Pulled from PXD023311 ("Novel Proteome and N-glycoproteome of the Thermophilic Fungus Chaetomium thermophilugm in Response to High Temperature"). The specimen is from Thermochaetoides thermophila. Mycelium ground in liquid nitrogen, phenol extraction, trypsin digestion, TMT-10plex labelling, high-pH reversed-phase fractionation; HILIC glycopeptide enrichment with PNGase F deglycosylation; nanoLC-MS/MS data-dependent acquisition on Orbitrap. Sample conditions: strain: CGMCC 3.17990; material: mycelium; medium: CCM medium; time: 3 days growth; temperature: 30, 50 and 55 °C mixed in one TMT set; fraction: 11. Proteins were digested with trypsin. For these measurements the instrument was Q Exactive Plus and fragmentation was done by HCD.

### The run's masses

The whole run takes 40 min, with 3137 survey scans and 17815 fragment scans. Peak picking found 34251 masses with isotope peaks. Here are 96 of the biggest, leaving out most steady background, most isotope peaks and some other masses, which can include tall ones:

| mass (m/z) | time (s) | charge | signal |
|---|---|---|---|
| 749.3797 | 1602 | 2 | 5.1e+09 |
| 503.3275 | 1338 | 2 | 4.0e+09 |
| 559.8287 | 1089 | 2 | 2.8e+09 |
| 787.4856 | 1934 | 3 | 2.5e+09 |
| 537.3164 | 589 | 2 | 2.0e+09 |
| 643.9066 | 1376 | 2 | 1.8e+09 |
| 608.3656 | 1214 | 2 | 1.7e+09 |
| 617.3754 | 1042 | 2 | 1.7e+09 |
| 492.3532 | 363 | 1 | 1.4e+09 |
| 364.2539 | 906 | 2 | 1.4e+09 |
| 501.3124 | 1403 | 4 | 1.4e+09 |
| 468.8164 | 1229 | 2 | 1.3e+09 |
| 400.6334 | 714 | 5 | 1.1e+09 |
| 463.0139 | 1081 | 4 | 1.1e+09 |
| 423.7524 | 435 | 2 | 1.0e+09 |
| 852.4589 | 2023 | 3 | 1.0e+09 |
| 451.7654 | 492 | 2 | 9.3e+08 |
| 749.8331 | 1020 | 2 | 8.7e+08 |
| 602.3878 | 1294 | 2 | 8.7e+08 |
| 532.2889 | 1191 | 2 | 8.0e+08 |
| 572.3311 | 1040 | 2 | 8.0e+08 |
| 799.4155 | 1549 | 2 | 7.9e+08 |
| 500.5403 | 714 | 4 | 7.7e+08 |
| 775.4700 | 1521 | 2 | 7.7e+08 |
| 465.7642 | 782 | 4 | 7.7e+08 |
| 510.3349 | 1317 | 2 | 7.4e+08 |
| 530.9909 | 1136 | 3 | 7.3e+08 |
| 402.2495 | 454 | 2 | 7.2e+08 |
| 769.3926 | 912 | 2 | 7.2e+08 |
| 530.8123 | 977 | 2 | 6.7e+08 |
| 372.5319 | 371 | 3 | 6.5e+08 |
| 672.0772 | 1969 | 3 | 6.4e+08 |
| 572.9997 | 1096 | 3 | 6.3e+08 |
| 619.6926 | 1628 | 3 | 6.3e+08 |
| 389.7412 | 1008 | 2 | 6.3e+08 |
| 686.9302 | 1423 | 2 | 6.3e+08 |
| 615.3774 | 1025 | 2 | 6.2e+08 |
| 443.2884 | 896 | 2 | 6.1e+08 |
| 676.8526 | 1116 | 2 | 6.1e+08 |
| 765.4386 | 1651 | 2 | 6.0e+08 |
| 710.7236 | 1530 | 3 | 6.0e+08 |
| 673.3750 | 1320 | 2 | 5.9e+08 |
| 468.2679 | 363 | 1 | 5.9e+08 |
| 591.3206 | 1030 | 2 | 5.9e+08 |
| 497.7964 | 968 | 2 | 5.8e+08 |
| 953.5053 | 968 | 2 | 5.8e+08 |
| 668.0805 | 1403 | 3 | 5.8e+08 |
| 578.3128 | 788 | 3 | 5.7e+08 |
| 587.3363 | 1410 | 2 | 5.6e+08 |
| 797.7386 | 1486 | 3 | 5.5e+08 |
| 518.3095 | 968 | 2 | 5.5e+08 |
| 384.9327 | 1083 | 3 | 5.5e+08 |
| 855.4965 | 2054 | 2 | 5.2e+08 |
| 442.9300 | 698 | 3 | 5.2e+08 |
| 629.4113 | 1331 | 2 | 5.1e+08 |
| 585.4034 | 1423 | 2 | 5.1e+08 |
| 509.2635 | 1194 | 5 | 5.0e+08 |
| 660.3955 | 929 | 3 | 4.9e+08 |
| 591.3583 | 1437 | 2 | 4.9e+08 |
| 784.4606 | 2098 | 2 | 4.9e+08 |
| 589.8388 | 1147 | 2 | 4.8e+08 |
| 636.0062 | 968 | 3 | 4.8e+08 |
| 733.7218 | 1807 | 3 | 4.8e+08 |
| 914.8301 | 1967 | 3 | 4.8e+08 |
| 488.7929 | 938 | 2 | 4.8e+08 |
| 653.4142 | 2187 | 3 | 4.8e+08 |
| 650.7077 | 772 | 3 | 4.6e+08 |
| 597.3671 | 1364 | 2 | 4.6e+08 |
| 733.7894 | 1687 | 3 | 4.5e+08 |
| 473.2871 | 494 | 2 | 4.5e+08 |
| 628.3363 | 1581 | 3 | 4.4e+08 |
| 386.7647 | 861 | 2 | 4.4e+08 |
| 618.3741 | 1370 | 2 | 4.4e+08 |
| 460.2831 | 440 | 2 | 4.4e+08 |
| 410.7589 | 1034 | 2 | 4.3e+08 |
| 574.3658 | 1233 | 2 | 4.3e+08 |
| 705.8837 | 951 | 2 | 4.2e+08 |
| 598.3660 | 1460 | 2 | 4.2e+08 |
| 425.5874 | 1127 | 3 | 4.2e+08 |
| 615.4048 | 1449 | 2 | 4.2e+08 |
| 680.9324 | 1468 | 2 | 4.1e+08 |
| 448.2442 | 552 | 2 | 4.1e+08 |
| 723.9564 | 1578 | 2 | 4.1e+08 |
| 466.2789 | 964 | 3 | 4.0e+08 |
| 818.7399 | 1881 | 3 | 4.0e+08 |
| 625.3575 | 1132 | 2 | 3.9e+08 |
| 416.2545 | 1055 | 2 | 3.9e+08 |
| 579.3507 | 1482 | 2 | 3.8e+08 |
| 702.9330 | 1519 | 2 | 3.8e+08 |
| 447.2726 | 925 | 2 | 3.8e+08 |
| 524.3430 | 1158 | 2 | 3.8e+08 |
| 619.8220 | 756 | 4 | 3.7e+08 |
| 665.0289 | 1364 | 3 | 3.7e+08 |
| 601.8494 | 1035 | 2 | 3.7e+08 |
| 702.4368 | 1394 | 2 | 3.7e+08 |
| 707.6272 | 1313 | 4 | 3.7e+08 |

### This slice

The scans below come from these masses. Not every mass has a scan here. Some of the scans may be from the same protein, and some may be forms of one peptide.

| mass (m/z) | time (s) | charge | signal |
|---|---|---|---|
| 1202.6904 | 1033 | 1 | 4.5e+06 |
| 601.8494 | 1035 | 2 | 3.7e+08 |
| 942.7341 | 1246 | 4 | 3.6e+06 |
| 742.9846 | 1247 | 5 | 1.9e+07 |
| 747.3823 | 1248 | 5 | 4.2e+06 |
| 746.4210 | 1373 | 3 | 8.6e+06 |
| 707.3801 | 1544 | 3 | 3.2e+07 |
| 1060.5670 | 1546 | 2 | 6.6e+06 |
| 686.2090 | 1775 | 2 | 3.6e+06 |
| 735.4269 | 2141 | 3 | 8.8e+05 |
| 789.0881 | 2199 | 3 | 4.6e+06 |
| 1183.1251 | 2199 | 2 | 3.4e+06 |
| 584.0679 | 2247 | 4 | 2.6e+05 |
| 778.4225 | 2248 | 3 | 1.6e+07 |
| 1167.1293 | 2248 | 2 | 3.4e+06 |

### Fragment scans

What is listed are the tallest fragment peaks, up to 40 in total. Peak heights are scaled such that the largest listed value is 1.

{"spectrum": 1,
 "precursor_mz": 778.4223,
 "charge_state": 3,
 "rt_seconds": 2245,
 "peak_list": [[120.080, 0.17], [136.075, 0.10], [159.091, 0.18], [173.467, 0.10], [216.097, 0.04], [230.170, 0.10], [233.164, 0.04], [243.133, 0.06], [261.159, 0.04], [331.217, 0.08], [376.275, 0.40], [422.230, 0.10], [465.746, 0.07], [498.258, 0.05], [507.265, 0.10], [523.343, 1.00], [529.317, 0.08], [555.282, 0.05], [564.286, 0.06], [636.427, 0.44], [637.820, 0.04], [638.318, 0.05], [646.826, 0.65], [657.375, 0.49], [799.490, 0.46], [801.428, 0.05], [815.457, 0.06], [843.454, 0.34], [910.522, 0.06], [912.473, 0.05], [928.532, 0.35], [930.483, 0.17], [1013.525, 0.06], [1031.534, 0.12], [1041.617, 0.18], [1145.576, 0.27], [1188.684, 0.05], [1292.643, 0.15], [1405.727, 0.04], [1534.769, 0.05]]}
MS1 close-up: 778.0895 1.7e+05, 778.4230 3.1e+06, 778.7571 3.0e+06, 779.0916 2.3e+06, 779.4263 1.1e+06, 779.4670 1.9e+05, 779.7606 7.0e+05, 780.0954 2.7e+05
Possible identities: {"(+229.16)-TPTQWSTNFLEYLFK(+229.16)": 0.99}
Peaks accounted for: immonium F = 120.08, immonium Y = 136.08, immonium W = 159.09, int(TN) = 216.10, tag ion = 230.17, int(FL-CO) = 233.16, int(LE) = 243.13, int(FL) = 261.16, b1 = 331.22, y1 = 376.28, y2 = 523.34, b3 = 529.32, y3 = 636.43, b4 = 657.38, y4 = 799.49, a5 = 815.46, b5 = 843.45, y5-H2O = 910.52, b6-H2O = 912.47, y5 = 928.53, b6 = 930.48, b7-H2O = 1013.53, b7 = 1031.53, y6 = 1041.62, b8 = 1145.58, y7 = 1188.68, b9 = 1292.64, b10 = 1405.73, b11 = 1534.77

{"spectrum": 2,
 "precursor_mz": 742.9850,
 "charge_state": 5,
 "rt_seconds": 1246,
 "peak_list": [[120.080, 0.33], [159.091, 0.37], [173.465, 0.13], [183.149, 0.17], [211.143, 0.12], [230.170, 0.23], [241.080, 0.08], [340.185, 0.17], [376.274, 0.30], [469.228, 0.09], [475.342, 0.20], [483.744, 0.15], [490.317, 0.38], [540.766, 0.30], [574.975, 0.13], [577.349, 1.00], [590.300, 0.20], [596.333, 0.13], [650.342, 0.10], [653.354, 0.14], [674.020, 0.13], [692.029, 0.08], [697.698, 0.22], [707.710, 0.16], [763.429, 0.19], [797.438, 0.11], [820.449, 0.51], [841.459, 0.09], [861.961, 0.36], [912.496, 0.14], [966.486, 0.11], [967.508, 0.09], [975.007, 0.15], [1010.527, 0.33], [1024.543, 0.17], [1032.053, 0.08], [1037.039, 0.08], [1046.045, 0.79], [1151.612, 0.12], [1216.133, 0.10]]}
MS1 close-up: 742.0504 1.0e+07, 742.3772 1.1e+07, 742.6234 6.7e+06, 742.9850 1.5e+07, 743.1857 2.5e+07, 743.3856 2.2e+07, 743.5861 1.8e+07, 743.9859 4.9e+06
Possible identities: {"(+229.16)-THGAGPTDNVGK(+229.16)EPEAAPIEEQGFGWSNK(+229.16)": 0.99}
Peaks accounted for: immonium F = 120.08, immonium W = 159.09, int(PI-CO) = 183.15, int(PI) = 211.14, tag ion = 230.17, int(PIE) = 340.19, y1 = 376.27, int(PIEE) = 469.23, b8++ = 483.74, y2 = 490.32, b9++ = 540.77, b13+++ = 574.98, y3 = 577.35, b10++ = 590.30, b4 = 596.33, b15+++ = 650.34, b5 = 653.35, b16+++ = 674.02, b17+++ = 697.70, y4 = 763.43, b12++ = 797.44, y5 = 820.45, b13++ = 861.96, b8 = 966.49, y6 = 967.51, b15++ = 975.01, b16++ = 1010.53, y7 = 1024.54, b17-H2O++ = 1037.04, b17++ = 1046.05

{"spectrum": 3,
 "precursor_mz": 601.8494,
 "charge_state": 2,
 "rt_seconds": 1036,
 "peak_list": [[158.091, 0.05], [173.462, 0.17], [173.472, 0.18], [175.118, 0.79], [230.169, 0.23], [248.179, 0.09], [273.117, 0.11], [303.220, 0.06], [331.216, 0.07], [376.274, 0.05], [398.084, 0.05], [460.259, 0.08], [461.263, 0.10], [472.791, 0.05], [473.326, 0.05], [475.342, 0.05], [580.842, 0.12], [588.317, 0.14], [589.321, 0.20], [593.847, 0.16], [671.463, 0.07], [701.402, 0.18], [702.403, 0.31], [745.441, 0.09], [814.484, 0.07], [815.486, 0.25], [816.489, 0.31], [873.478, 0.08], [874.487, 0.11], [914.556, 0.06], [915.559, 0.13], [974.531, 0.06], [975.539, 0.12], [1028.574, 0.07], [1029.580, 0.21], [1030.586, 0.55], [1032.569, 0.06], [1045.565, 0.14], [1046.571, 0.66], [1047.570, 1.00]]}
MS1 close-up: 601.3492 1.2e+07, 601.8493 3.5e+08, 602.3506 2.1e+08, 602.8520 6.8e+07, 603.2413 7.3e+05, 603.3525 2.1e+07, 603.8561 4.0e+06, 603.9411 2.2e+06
Possible identities: {"(+229.16)-TEQLLVDR": 0.90}
Peaks accounted for: y1-NH3 = 158.09, y1 = 175.12, tag ion = 230.17, y2-NH3 = 273.12, a1 = 303.22, b1 = 331.22, b2 = 460.26, b3 = 588.32, b4 = 701.40, b5 = 814.48, b7 = 1028.57

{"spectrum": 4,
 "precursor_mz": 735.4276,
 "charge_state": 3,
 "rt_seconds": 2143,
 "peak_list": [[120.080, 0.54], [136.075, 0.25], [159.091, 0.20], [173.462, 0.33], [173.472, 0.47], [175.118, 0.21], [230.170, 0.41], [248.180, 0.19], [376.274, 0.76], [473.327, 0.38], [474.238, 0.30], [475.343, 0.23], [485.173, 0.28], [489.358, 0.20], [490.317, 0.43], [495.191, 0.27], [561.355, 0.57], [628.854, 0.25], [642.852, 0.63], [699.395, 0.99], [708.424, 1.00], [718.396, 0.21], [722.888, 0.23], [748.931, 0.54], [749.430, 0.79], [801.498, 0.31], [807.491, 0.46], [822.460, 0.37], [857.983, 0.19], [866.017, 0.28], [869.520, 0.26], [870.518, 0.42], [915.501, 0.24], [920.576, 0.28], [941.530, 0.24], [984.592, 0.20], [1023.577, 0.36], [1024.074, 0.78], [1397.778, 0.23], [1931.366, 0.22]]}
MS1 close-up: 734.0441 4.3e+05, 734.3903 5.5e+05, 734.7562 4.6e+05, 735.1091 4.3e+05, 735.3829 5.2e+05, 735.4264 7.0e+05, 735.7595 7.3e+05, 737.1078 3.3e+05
Possible identities: {"(+229.16)-EDELRDALLLVFANK(+229.16)": 0.99}
Peaks accounted for: immonium F = 120.08, tag ion = 230.17, y1 = 376.27, b2 = 474.24, y2 = 490.32, y3 = 561.36, b9++ = 642.85, b10++ = 699.40, y4 = 708.42, b11++ = 748.93, b11++ isotope = 749.43, y12++ = 801.50, y5 = 807.49, b12++ = 822.46, b13++ = 857.98, y13++ = 866.02, y6 = 920.58, b10 = 1397.78

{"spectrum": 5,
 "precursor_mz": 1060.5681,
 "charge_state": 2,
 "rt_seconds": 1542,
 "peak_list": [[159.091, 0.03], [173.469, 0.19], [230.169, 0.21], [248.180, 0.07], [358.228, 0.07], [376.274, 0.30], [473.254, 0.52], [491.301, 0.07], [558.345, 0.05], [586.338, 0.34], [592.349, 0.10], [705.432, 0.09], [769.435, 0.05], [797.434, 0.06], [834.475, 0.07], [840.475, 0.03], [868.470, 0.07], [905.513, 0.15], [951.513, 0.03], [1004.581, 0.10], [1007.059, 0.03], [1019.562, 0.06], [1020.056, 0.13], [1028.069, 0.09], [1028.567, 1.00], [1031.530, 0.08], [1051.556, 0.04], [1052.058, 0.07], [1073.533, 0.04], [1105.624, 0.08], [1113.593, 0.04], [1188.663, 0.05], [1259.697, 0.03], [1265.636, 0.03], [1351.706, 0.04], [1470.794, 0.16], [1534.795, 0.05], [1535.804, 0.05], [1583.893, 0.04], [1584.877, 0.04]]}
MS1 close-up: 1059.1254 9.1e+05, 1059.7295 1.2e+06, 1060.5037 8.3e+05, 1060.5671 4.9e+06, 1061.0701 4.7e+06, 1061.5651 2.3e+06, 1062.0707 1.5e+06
Possible identities: {"(+229.16)-QDLPNAM(+15.99)TVAEITDK(+229.16)": 0.99}
Peaks accounted for: tag ion = 230.17, b1 = 358.23, y1 = 376.27, b2 = 473.25, y2 = 491.30, a3 = 558.35, b3 = 586.34, y3 = 592.35, y4 = 705.43, a5 = 769.44, b5 = 797.43, y5 = 834.48, a6 = 840.48, b6 = 868.47, y6 = 905.51, b7-CH4SO = 951.51, y7 = 1004.58, parent-CH4SO++ = 1028.57, parent-H2O++ = 1051.56, parent-NH3++ = 1052.06, y8 = 1105.62, y9-CH4SO = 1188.66, y10-CH4SO = 1259.70, b11-CH4SO = 1351.71, y12-CH4SO = 1470.79, y12 = 1534.80, y12 isotope = 1535.80

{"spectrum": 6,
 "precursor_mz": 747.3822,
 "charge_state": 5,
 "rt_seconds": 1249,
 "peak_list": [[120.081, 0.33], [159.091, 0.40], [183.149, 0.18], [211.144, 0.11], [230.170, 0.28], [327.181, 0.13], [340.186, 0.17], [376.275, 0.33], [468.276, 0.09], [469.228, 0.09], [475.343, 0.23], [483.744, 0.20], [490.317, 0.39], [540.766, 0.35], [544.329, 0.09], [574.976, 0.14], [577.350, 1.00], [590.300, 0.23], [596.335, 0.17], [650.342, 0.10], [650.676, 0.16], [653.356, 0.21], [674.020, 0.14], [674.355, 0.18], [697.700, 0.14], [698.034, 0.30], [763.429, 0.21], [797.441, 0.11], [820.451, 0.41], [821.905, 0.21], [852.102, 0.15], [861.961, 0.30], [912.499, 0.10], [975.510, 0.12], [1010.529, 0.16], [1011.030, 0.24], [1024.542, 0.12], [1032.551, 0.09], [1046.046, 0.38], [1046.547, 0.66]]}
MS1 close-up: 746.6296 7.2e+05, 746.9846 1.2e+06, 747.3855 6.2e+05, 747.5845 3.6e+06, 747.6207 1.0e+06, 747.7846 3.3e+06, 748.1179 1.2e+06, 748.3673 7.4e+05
Compared with scan 2, the neutral mass is about 21.99 Da heavier. The peaks in common include scan 2's b17++, b17+++, y1, y2, y3, y4, y5 and y7.
Possible identities: {"(+229.16)-THGAGPTDNVGK(+229.16)EPEAAPIEEQGFGWSNK(+229.16) + a sodium ion in place of a proton (+21.982 Da) (site open)": 0.90}
Peaks accounted for: immonium F = 120.08, immonium W = 159.09, int(PI-CO) = 183.15, int(PI) = 211.14, tag ion = 230.17, b5++ = 327.18, int(PIE) = 340.19, y1 = 376.28, b2 = 468.28, b8++ = 483.74, y2 = 490.32, b9++ = 540.77, int(GK(+229.16)E) = 544.33, b13+++ = 574.98, y3 = 577.35, b10++ = 590.30, b4 = 596.34, b15+++ = 650.34, b15+++ isotope = 650.68, b5 = 653.36, b16+++ = 674.02, b16+++ isotope = 674.36, b17+++ = 697.70, b17+++ isotope = 698.03, y4 = 763.43, b12++ = 797.44, y5 = 820.45, y12++ = 821.91, y19+++ = 852.10, b13++ = 861.96, b16++ = 1010.53, b16++ isotope = 1011.03, y7 = 1024.54, b17++ = 1046.05, b17++ isotope = 1046.55

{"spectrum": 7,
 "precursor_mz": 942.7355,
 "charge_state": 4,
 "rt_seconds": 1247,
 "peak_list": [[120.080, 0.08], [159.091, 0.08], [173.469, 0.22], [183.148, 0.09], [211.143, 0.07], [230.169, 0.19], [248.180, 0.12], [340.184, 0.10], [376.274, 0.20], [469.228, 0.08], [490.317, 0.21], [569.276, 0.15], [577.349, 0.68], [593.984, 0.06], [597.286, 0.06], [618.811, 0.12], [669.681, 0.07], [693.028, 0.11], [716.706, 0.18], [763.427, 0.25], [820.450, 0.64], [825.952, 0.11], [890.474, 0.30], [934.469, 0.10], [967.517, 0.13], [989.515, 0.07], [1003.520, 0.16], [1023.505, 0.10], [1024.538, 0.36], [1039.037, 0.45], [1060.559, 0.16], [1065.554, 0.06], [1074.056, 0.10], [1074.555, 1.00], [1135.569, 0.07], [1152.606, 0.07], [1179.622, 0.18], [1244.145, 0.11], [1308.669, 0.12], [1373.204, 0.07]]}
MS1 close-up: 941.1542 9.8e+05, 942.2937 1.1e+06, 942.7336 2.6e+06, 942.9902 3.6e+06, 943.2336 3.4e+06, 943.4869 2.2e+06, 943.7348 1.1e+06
Relative to scan 2, this peptide measures about 57.02 Da heavier. Shared peaks include scan 2's y1, y2, y3, y4, y5, y6 and y7. Shifted by that mass, divided by the ion's charge: that scan's b8 to 1023.51, b9++ to 569.28, b10++ to 618.81, b12++ to 825.95, b13++ to 890.47.
Possible identities: {"(+229.16)-TH(+57.02)GAGPTDNVGK(+229.16)EPEAAPIEEQGFGWSNK(+229.16)": 0.55, "(+229.16)-THGAGPTD(+57.02)NVGK(+229.16)EPEAAPIEEQGFGWSNK(+229.16)": 0.10}
Peaks accounted for (best match): immonium F = 120.08, immonium W = 159.09, int(PI-CO) = 183.15, int(PI) = 211.14, tag ion = 230.17, int(PIE) = 340.18, y1 = 376.27, int(PIEE) = 469.23, y2 = 490.32, b9++ = 569.28, y3 = 577.35, b13+++ = 593.98, int(PIEEQ) = 597.29, b10++ = 618.81, b16+++ = 693.03, b17+++ = 716.71, y4 = 763.43, y5 = 820.45, b12++ = 825.95, b13++ = 890.47, b23+++ = 934.47, y6 = 967.52, b15++ = 1003.52, b8 = 1023.51, y7 = 1024.54, b16++ = 1039.04, b17-H2O++ = 1065.55, b17++ = 1074.56, y8-NH3 = 1135.57, y8 = 1152.61, b19++ = 1179.62, b20++ = 1244.15, b21++ = 1308.67, y21++ = 1373.20

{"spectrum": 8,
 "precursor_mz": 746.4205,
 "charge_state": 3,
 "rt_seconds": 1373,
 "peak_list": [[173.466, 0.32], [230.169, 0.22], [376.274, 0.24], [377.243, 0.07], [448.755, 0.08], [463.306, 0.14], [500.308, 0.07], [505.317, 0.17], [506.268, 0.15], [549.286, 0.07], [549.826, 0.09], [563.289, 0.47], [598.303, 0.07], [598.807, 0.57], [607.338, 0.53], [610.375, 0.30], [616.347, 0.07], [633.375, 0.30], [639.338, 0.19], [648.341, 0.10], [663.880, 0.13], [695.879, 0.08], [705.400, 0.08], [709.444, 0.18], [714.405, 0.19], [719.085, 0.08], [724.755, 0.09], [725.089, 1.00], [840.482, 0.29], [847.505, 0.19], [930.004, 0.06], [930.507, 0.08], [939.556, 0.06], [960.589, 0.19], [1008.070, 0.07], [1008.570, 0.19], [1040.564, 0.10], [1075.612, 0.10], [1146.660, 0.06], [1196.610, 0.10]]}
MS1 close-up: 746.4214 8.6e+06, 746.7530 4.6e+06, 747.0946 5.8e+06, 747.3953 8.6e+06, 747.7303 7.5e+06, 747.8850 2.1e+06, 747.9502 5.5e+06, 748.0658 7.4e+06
Possible identities: {"(+229.16)-M(+15.99)K(+229.16)GNWADLTLQEK(+229.16)": 0.99}
Peaks accounted for: tag ion = 230.17, y1 = 376.27, y2 = 505.32, y3-NH3 = 616.35, y3 = 633.38, b7++ = 639.34, b8++ = 695.88, parent-CH4SO+++ = 725.09, y5 = 847.51, y6 = 960.59, y7 = 1075.61, y8 = 1146.66

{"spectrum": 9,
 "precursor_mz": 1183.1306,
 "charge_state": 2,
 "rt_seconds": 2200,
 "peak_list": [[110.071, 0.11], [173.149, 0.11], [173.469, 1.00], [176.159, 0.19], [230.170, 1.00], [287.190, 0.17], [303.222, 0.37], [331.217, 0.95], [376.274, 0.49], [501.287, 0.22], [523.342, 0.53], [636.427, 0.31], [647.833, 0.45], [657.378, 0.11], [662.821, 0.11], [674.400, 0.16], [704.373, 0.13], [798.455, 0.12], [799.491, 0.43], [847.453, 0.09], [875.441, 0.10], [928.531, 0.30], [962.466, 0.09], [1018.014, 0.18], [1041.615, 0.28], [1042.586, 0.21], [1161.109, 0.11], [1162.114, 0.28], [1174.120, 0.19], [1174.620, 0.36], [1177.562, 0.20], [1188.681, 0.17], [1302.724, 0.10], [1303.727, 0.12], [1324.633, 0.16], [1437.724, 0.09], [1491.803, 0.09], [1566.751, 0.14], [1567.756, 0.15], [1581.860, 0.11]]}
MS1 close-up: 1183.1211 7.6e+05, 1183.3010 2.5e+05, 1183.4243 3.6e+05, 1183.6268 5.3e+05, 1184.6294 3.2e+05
Against scan 1, this peptide measures about 32.00 Da heavier. The peaks in common include that scan's b4, y1, y2, y3, y4, y5, y6 and y7. Moved by the same mass: that scan's b5 to 875.44, b6 to 962.47, b8 to 1177.56, b9 to 1324.63, b10 to 1437.72.
Possible identities: {"(+229.16)-TPTQW(+31.99)STNFLEYLFK(+229.16)": 0.90}
Peaks accounted for: tag ion = 230.17, a1 = 303.22, b1 = 331.22, y1 = 376.27, y2 = 523.34, y3 = 636.43, b4 = 657.38, y4 = 799.49, a5 = 847.45, b5 = 875.44, y5 = 928.53, b6 = 962.47, y14++ = 1018.01, y6 = 1041.62, parent-H2O++ = 1174.12, parent-NH3++ = 1174.62, b8 = 1177.56, y7 = 1188.68, y8 = 1302.72, y8 isotope = 1303.73, b9 = 1324.63, b10 = 1437.72, b11 = 1566.75, b11 isotope = 1567.76

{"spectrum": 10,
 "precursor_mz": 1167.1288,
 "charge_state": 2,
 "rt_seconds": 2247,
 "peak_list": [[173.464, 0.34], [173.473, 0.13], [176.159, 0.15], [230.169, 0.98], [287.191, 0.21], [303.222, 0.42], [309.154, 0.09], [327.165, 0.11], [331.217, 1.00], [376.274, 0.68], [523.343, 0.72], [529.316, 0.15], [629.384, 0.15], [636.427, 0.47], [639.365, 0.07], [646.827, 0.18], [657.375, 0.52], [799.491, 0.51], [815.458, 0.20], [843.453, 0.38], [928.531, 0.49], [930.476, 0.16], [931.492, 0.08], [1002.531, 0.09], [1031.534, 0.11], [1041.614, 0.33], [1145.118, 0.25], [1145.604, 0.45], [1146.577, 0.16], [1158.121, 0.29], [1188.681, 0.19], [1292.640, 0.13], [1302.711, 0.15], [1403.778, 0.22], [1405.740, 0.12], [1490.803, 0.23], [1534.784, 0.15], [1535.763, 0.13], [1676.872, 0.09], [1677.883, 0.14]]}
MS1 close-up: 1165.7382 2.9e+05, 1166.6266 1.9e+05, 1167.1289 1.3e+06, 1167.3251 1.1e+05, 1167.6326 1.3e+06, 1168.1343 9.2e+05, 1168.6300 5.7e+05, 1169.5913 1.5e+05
Same neutral mass as scan 1, at another charge and at about the same time. The peaks in common include that scan's b10, y1, y2, y3, y4, y5, y6 and y7.
Possible identities: {"(+229.16)-TPTQWSTNFLEYLFK(+229.16)": 0.99}
Peaks accounted for: tag ion = 230.17, a1 = 303.22, int(PTQ-H2O) = 309.15, int(PTQ) = 327.17, b1 = 331.22, y1 = 376.27, y2 = 523.34, b3 = 529.32, a4 = 629.38, y3 = 636.43, b4-H2O = 639.37, b4 = 657.38, y4 = 799.49, a5 = 815.46, b5 = 843.45, y5 = 928.53, b6 = 930.48, b7 = 1031.53, y6 = 1041.61, parent-H2O++ = 1158.12, y7 = 1188.68, b9 = 1292.64, y9 = 1403.78, b10 = 1405.74, y10 = 1490.80, y11 = 1676.87, y11 isotope = 1677.88

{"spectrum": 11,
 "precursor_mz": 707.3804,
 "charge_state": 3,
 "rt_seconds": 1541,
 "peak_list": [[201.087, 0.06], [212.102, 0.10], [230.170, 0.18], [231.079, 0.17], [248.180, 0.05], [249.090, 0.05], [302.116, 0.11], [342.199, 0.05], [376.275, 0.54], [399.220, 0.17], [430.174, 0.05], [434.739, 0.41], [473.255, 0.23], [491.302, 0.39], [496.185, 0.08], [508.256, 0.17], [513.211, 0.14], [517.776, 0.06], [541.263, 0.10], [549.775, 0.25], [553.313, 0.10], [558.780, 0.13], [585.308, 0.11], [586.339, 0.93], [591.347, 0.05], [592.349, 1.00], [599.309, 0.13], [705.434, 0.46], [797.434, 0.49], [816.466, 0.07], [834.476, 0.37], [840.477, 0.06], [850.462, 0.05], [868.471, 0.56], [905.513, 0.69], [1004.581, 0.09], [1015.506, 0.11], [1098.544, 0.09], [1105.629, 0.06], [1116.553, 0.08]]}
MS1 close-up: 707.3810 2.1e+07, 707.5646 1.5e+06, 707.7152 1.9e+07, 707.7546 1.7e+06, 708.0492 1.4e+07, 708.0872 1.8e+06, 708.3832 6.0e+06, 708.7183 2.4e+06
The same neutral mass as scan 5, at another charge and at about the same time. Recurring here: scan 5's y1, y2, y3, y4, y5, y6, y7 and y8.
Possible identities: {"(+229.16)-QDLPNAM(+15.99)TVAEITDK(+229.16)": 0.99}
Peaks accounted for: int(AE) = 201.09, int(PN) = 212.10, tag ion = 230.17, int(M(+15.99)T-H2O) = 231.08, int(M(+15.99)T) = 249.09, y1 = 376.28, int(PNAM(+15.99)) = 430.17, b2 = 473.26, y2 = 491.30, y8++ = 553.31, b3 = 586.34, y3 = 592.35, y4 = 705.43, b5 = 797.43, y5-H2O = 816.47, y5 = 834.48, a6 = 840.48, b6-H2O = 850.46, b6 = 868.47, y6 = 905.51, y7 = 1004.58, b7 = 1015.51, b8-H2O = 1098.54, y8 = 1105.63, b8 = 1116.55

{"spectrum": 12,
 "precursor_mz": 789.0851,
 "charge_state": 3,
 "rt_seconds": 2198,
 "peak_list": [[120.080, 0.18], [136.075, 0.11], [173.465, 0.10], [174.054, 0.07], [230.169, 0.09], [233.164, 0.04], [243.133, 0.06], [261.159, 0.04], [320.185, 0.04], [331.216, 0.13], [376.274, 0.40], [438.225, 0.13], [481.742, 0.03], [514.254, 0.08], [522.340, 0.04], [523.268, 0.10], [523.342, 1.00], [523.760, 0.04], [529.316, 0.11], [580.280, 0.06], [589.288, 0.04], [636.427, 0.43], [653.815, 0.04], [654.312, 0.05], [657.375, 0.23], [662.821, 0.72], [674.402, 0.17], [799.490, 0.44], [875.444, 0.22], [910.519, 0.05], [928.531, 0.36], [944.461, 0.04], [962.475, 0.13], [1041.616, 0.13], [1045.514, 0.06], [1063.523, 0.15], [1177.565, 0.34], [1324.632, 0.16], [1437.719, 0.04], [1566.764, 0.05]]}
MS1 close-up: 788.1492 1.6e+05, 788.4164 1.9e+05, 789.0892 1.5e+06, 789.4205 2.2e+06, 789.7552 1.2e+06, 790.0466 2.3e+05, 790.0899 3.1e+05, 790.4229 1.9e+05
Same neutral mass as scan 9, in a different charge state and at about the same time. Recurring here: scan 9's b10, b11, y1, y2, y3, y4, y5 and y6.
Possible identities: {"(+229.16)-TPTQW(+31.99)STNFLEYLFK(+229.16)": 0.90}
Peaks accounted for: immonium F = 120.08, immonium Y = 136.08, tag ion = 230.17, int(FL-CO) = 233.16, int(LE) = 243.13, int(FL) = 261.16, b1 = 331.22, y1 = 376.27, y2 = 523.34, b3 = 529.32, y3 = 636.43, b4 = 657.38, y4 = 799.49, b5 = 875.44, y5-H2O = 910.52, y5 = 928.53, b6-H2O = 944.46, b6 = 962.48, y6 = 1041.62, b7-H2O = 1045.51, b7 = 1063.52, b8 = 1177.57, b9 = 1324.63, b10 = 1437.72, b11 = 1566.76

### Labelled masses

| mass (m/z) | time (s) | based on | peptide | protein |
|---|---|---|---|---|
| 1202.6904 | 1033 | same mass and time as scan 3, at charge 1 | (+229.16)-TEQLLVDR | katG |
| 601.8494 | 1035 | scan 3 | (+229.16)-TEQLLVDR | katG |
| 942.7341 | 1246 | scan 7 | (+229.16)-TH(+57.02)GAGPTDNVGK(+229.16)EPEAAPIEEQGFGWSNK(+229.16) (uncertain) | katG, if the peptide is right |
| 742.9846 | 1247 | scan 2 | (+229.16)-THGAGPTDNVGK(+229.16)EPEAAPIEEQGFGWSNK(+229.16) | katG |
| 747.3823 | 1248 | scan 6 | (+229.16)-THGAGPTDNVGK(+229.16)EPEAAPIEEQGFGWSNK(+229.16) with a sodium ion in place of a proton (+21.982 Da) (unlocalised) | katG |
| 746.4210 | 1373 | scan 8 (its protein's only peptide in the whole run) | (+229.16)-M(+15.99)K(+229.16)GNWADLTLQEK(+229.16) | Cytochrome c oxidase polypeptide V (G0RZ05) (rests on one peptide) |
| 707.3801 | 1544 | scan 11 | (+229.16)-QDLPNAM(+15.99)TVAEITDK(+229.16) | ADP-ribosylation factor (G0SCQ5) |
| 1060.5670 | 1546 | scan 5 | (+229.16)-QDLPNAM(+15.99)TVAEITDK(+229.16) | ADP-ribosylation factor (G0SCQ5) |
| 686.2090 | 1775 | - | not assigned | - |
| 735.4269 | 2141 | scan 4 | (+229.16)-EDELRDALLLVFANK(+229.16) | ADP-ribosylation factor (G0SCQ5) |
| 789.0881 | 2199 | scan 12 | (+229.16)-TPTQW(+31.99)STNFLEYLFK(+229.16) | katG |
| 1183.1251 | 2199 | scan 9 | (+229.16)-TPTQW(+31.99)STNFLEYLFK(+229.16) | katG |
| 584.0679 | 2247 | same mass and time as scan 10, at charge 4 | (+229.16)-TPTQWSTNFLEYLFK(+229.16) | katG |
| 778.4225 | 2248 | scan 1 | (+229.16)-TPTQWSTNFLEYLFK(+229.16) | katG |
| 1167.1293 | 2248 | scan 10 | (+229.16)-TPTQWSTNFLEYLFK(+229.16) | katG |

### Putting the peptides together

- Scans 1, 2, 3, 6, 9, 10 and 12: 3 peptides of Catalase-peroxidase (katG, G0SFS6, Chaetomium thermophilum). These scans cover residues 264-292, 313-327 and 588-595 of its 723 residues. Scan 7 may belong here too.
- Scans 4, 5 and 11: 2 peptides of ADP-ribosylation factor (CTHT_0058060, G0SCQ5, Chaetomium thermophilum). These scans cover residues 116-145 of its 185 residues.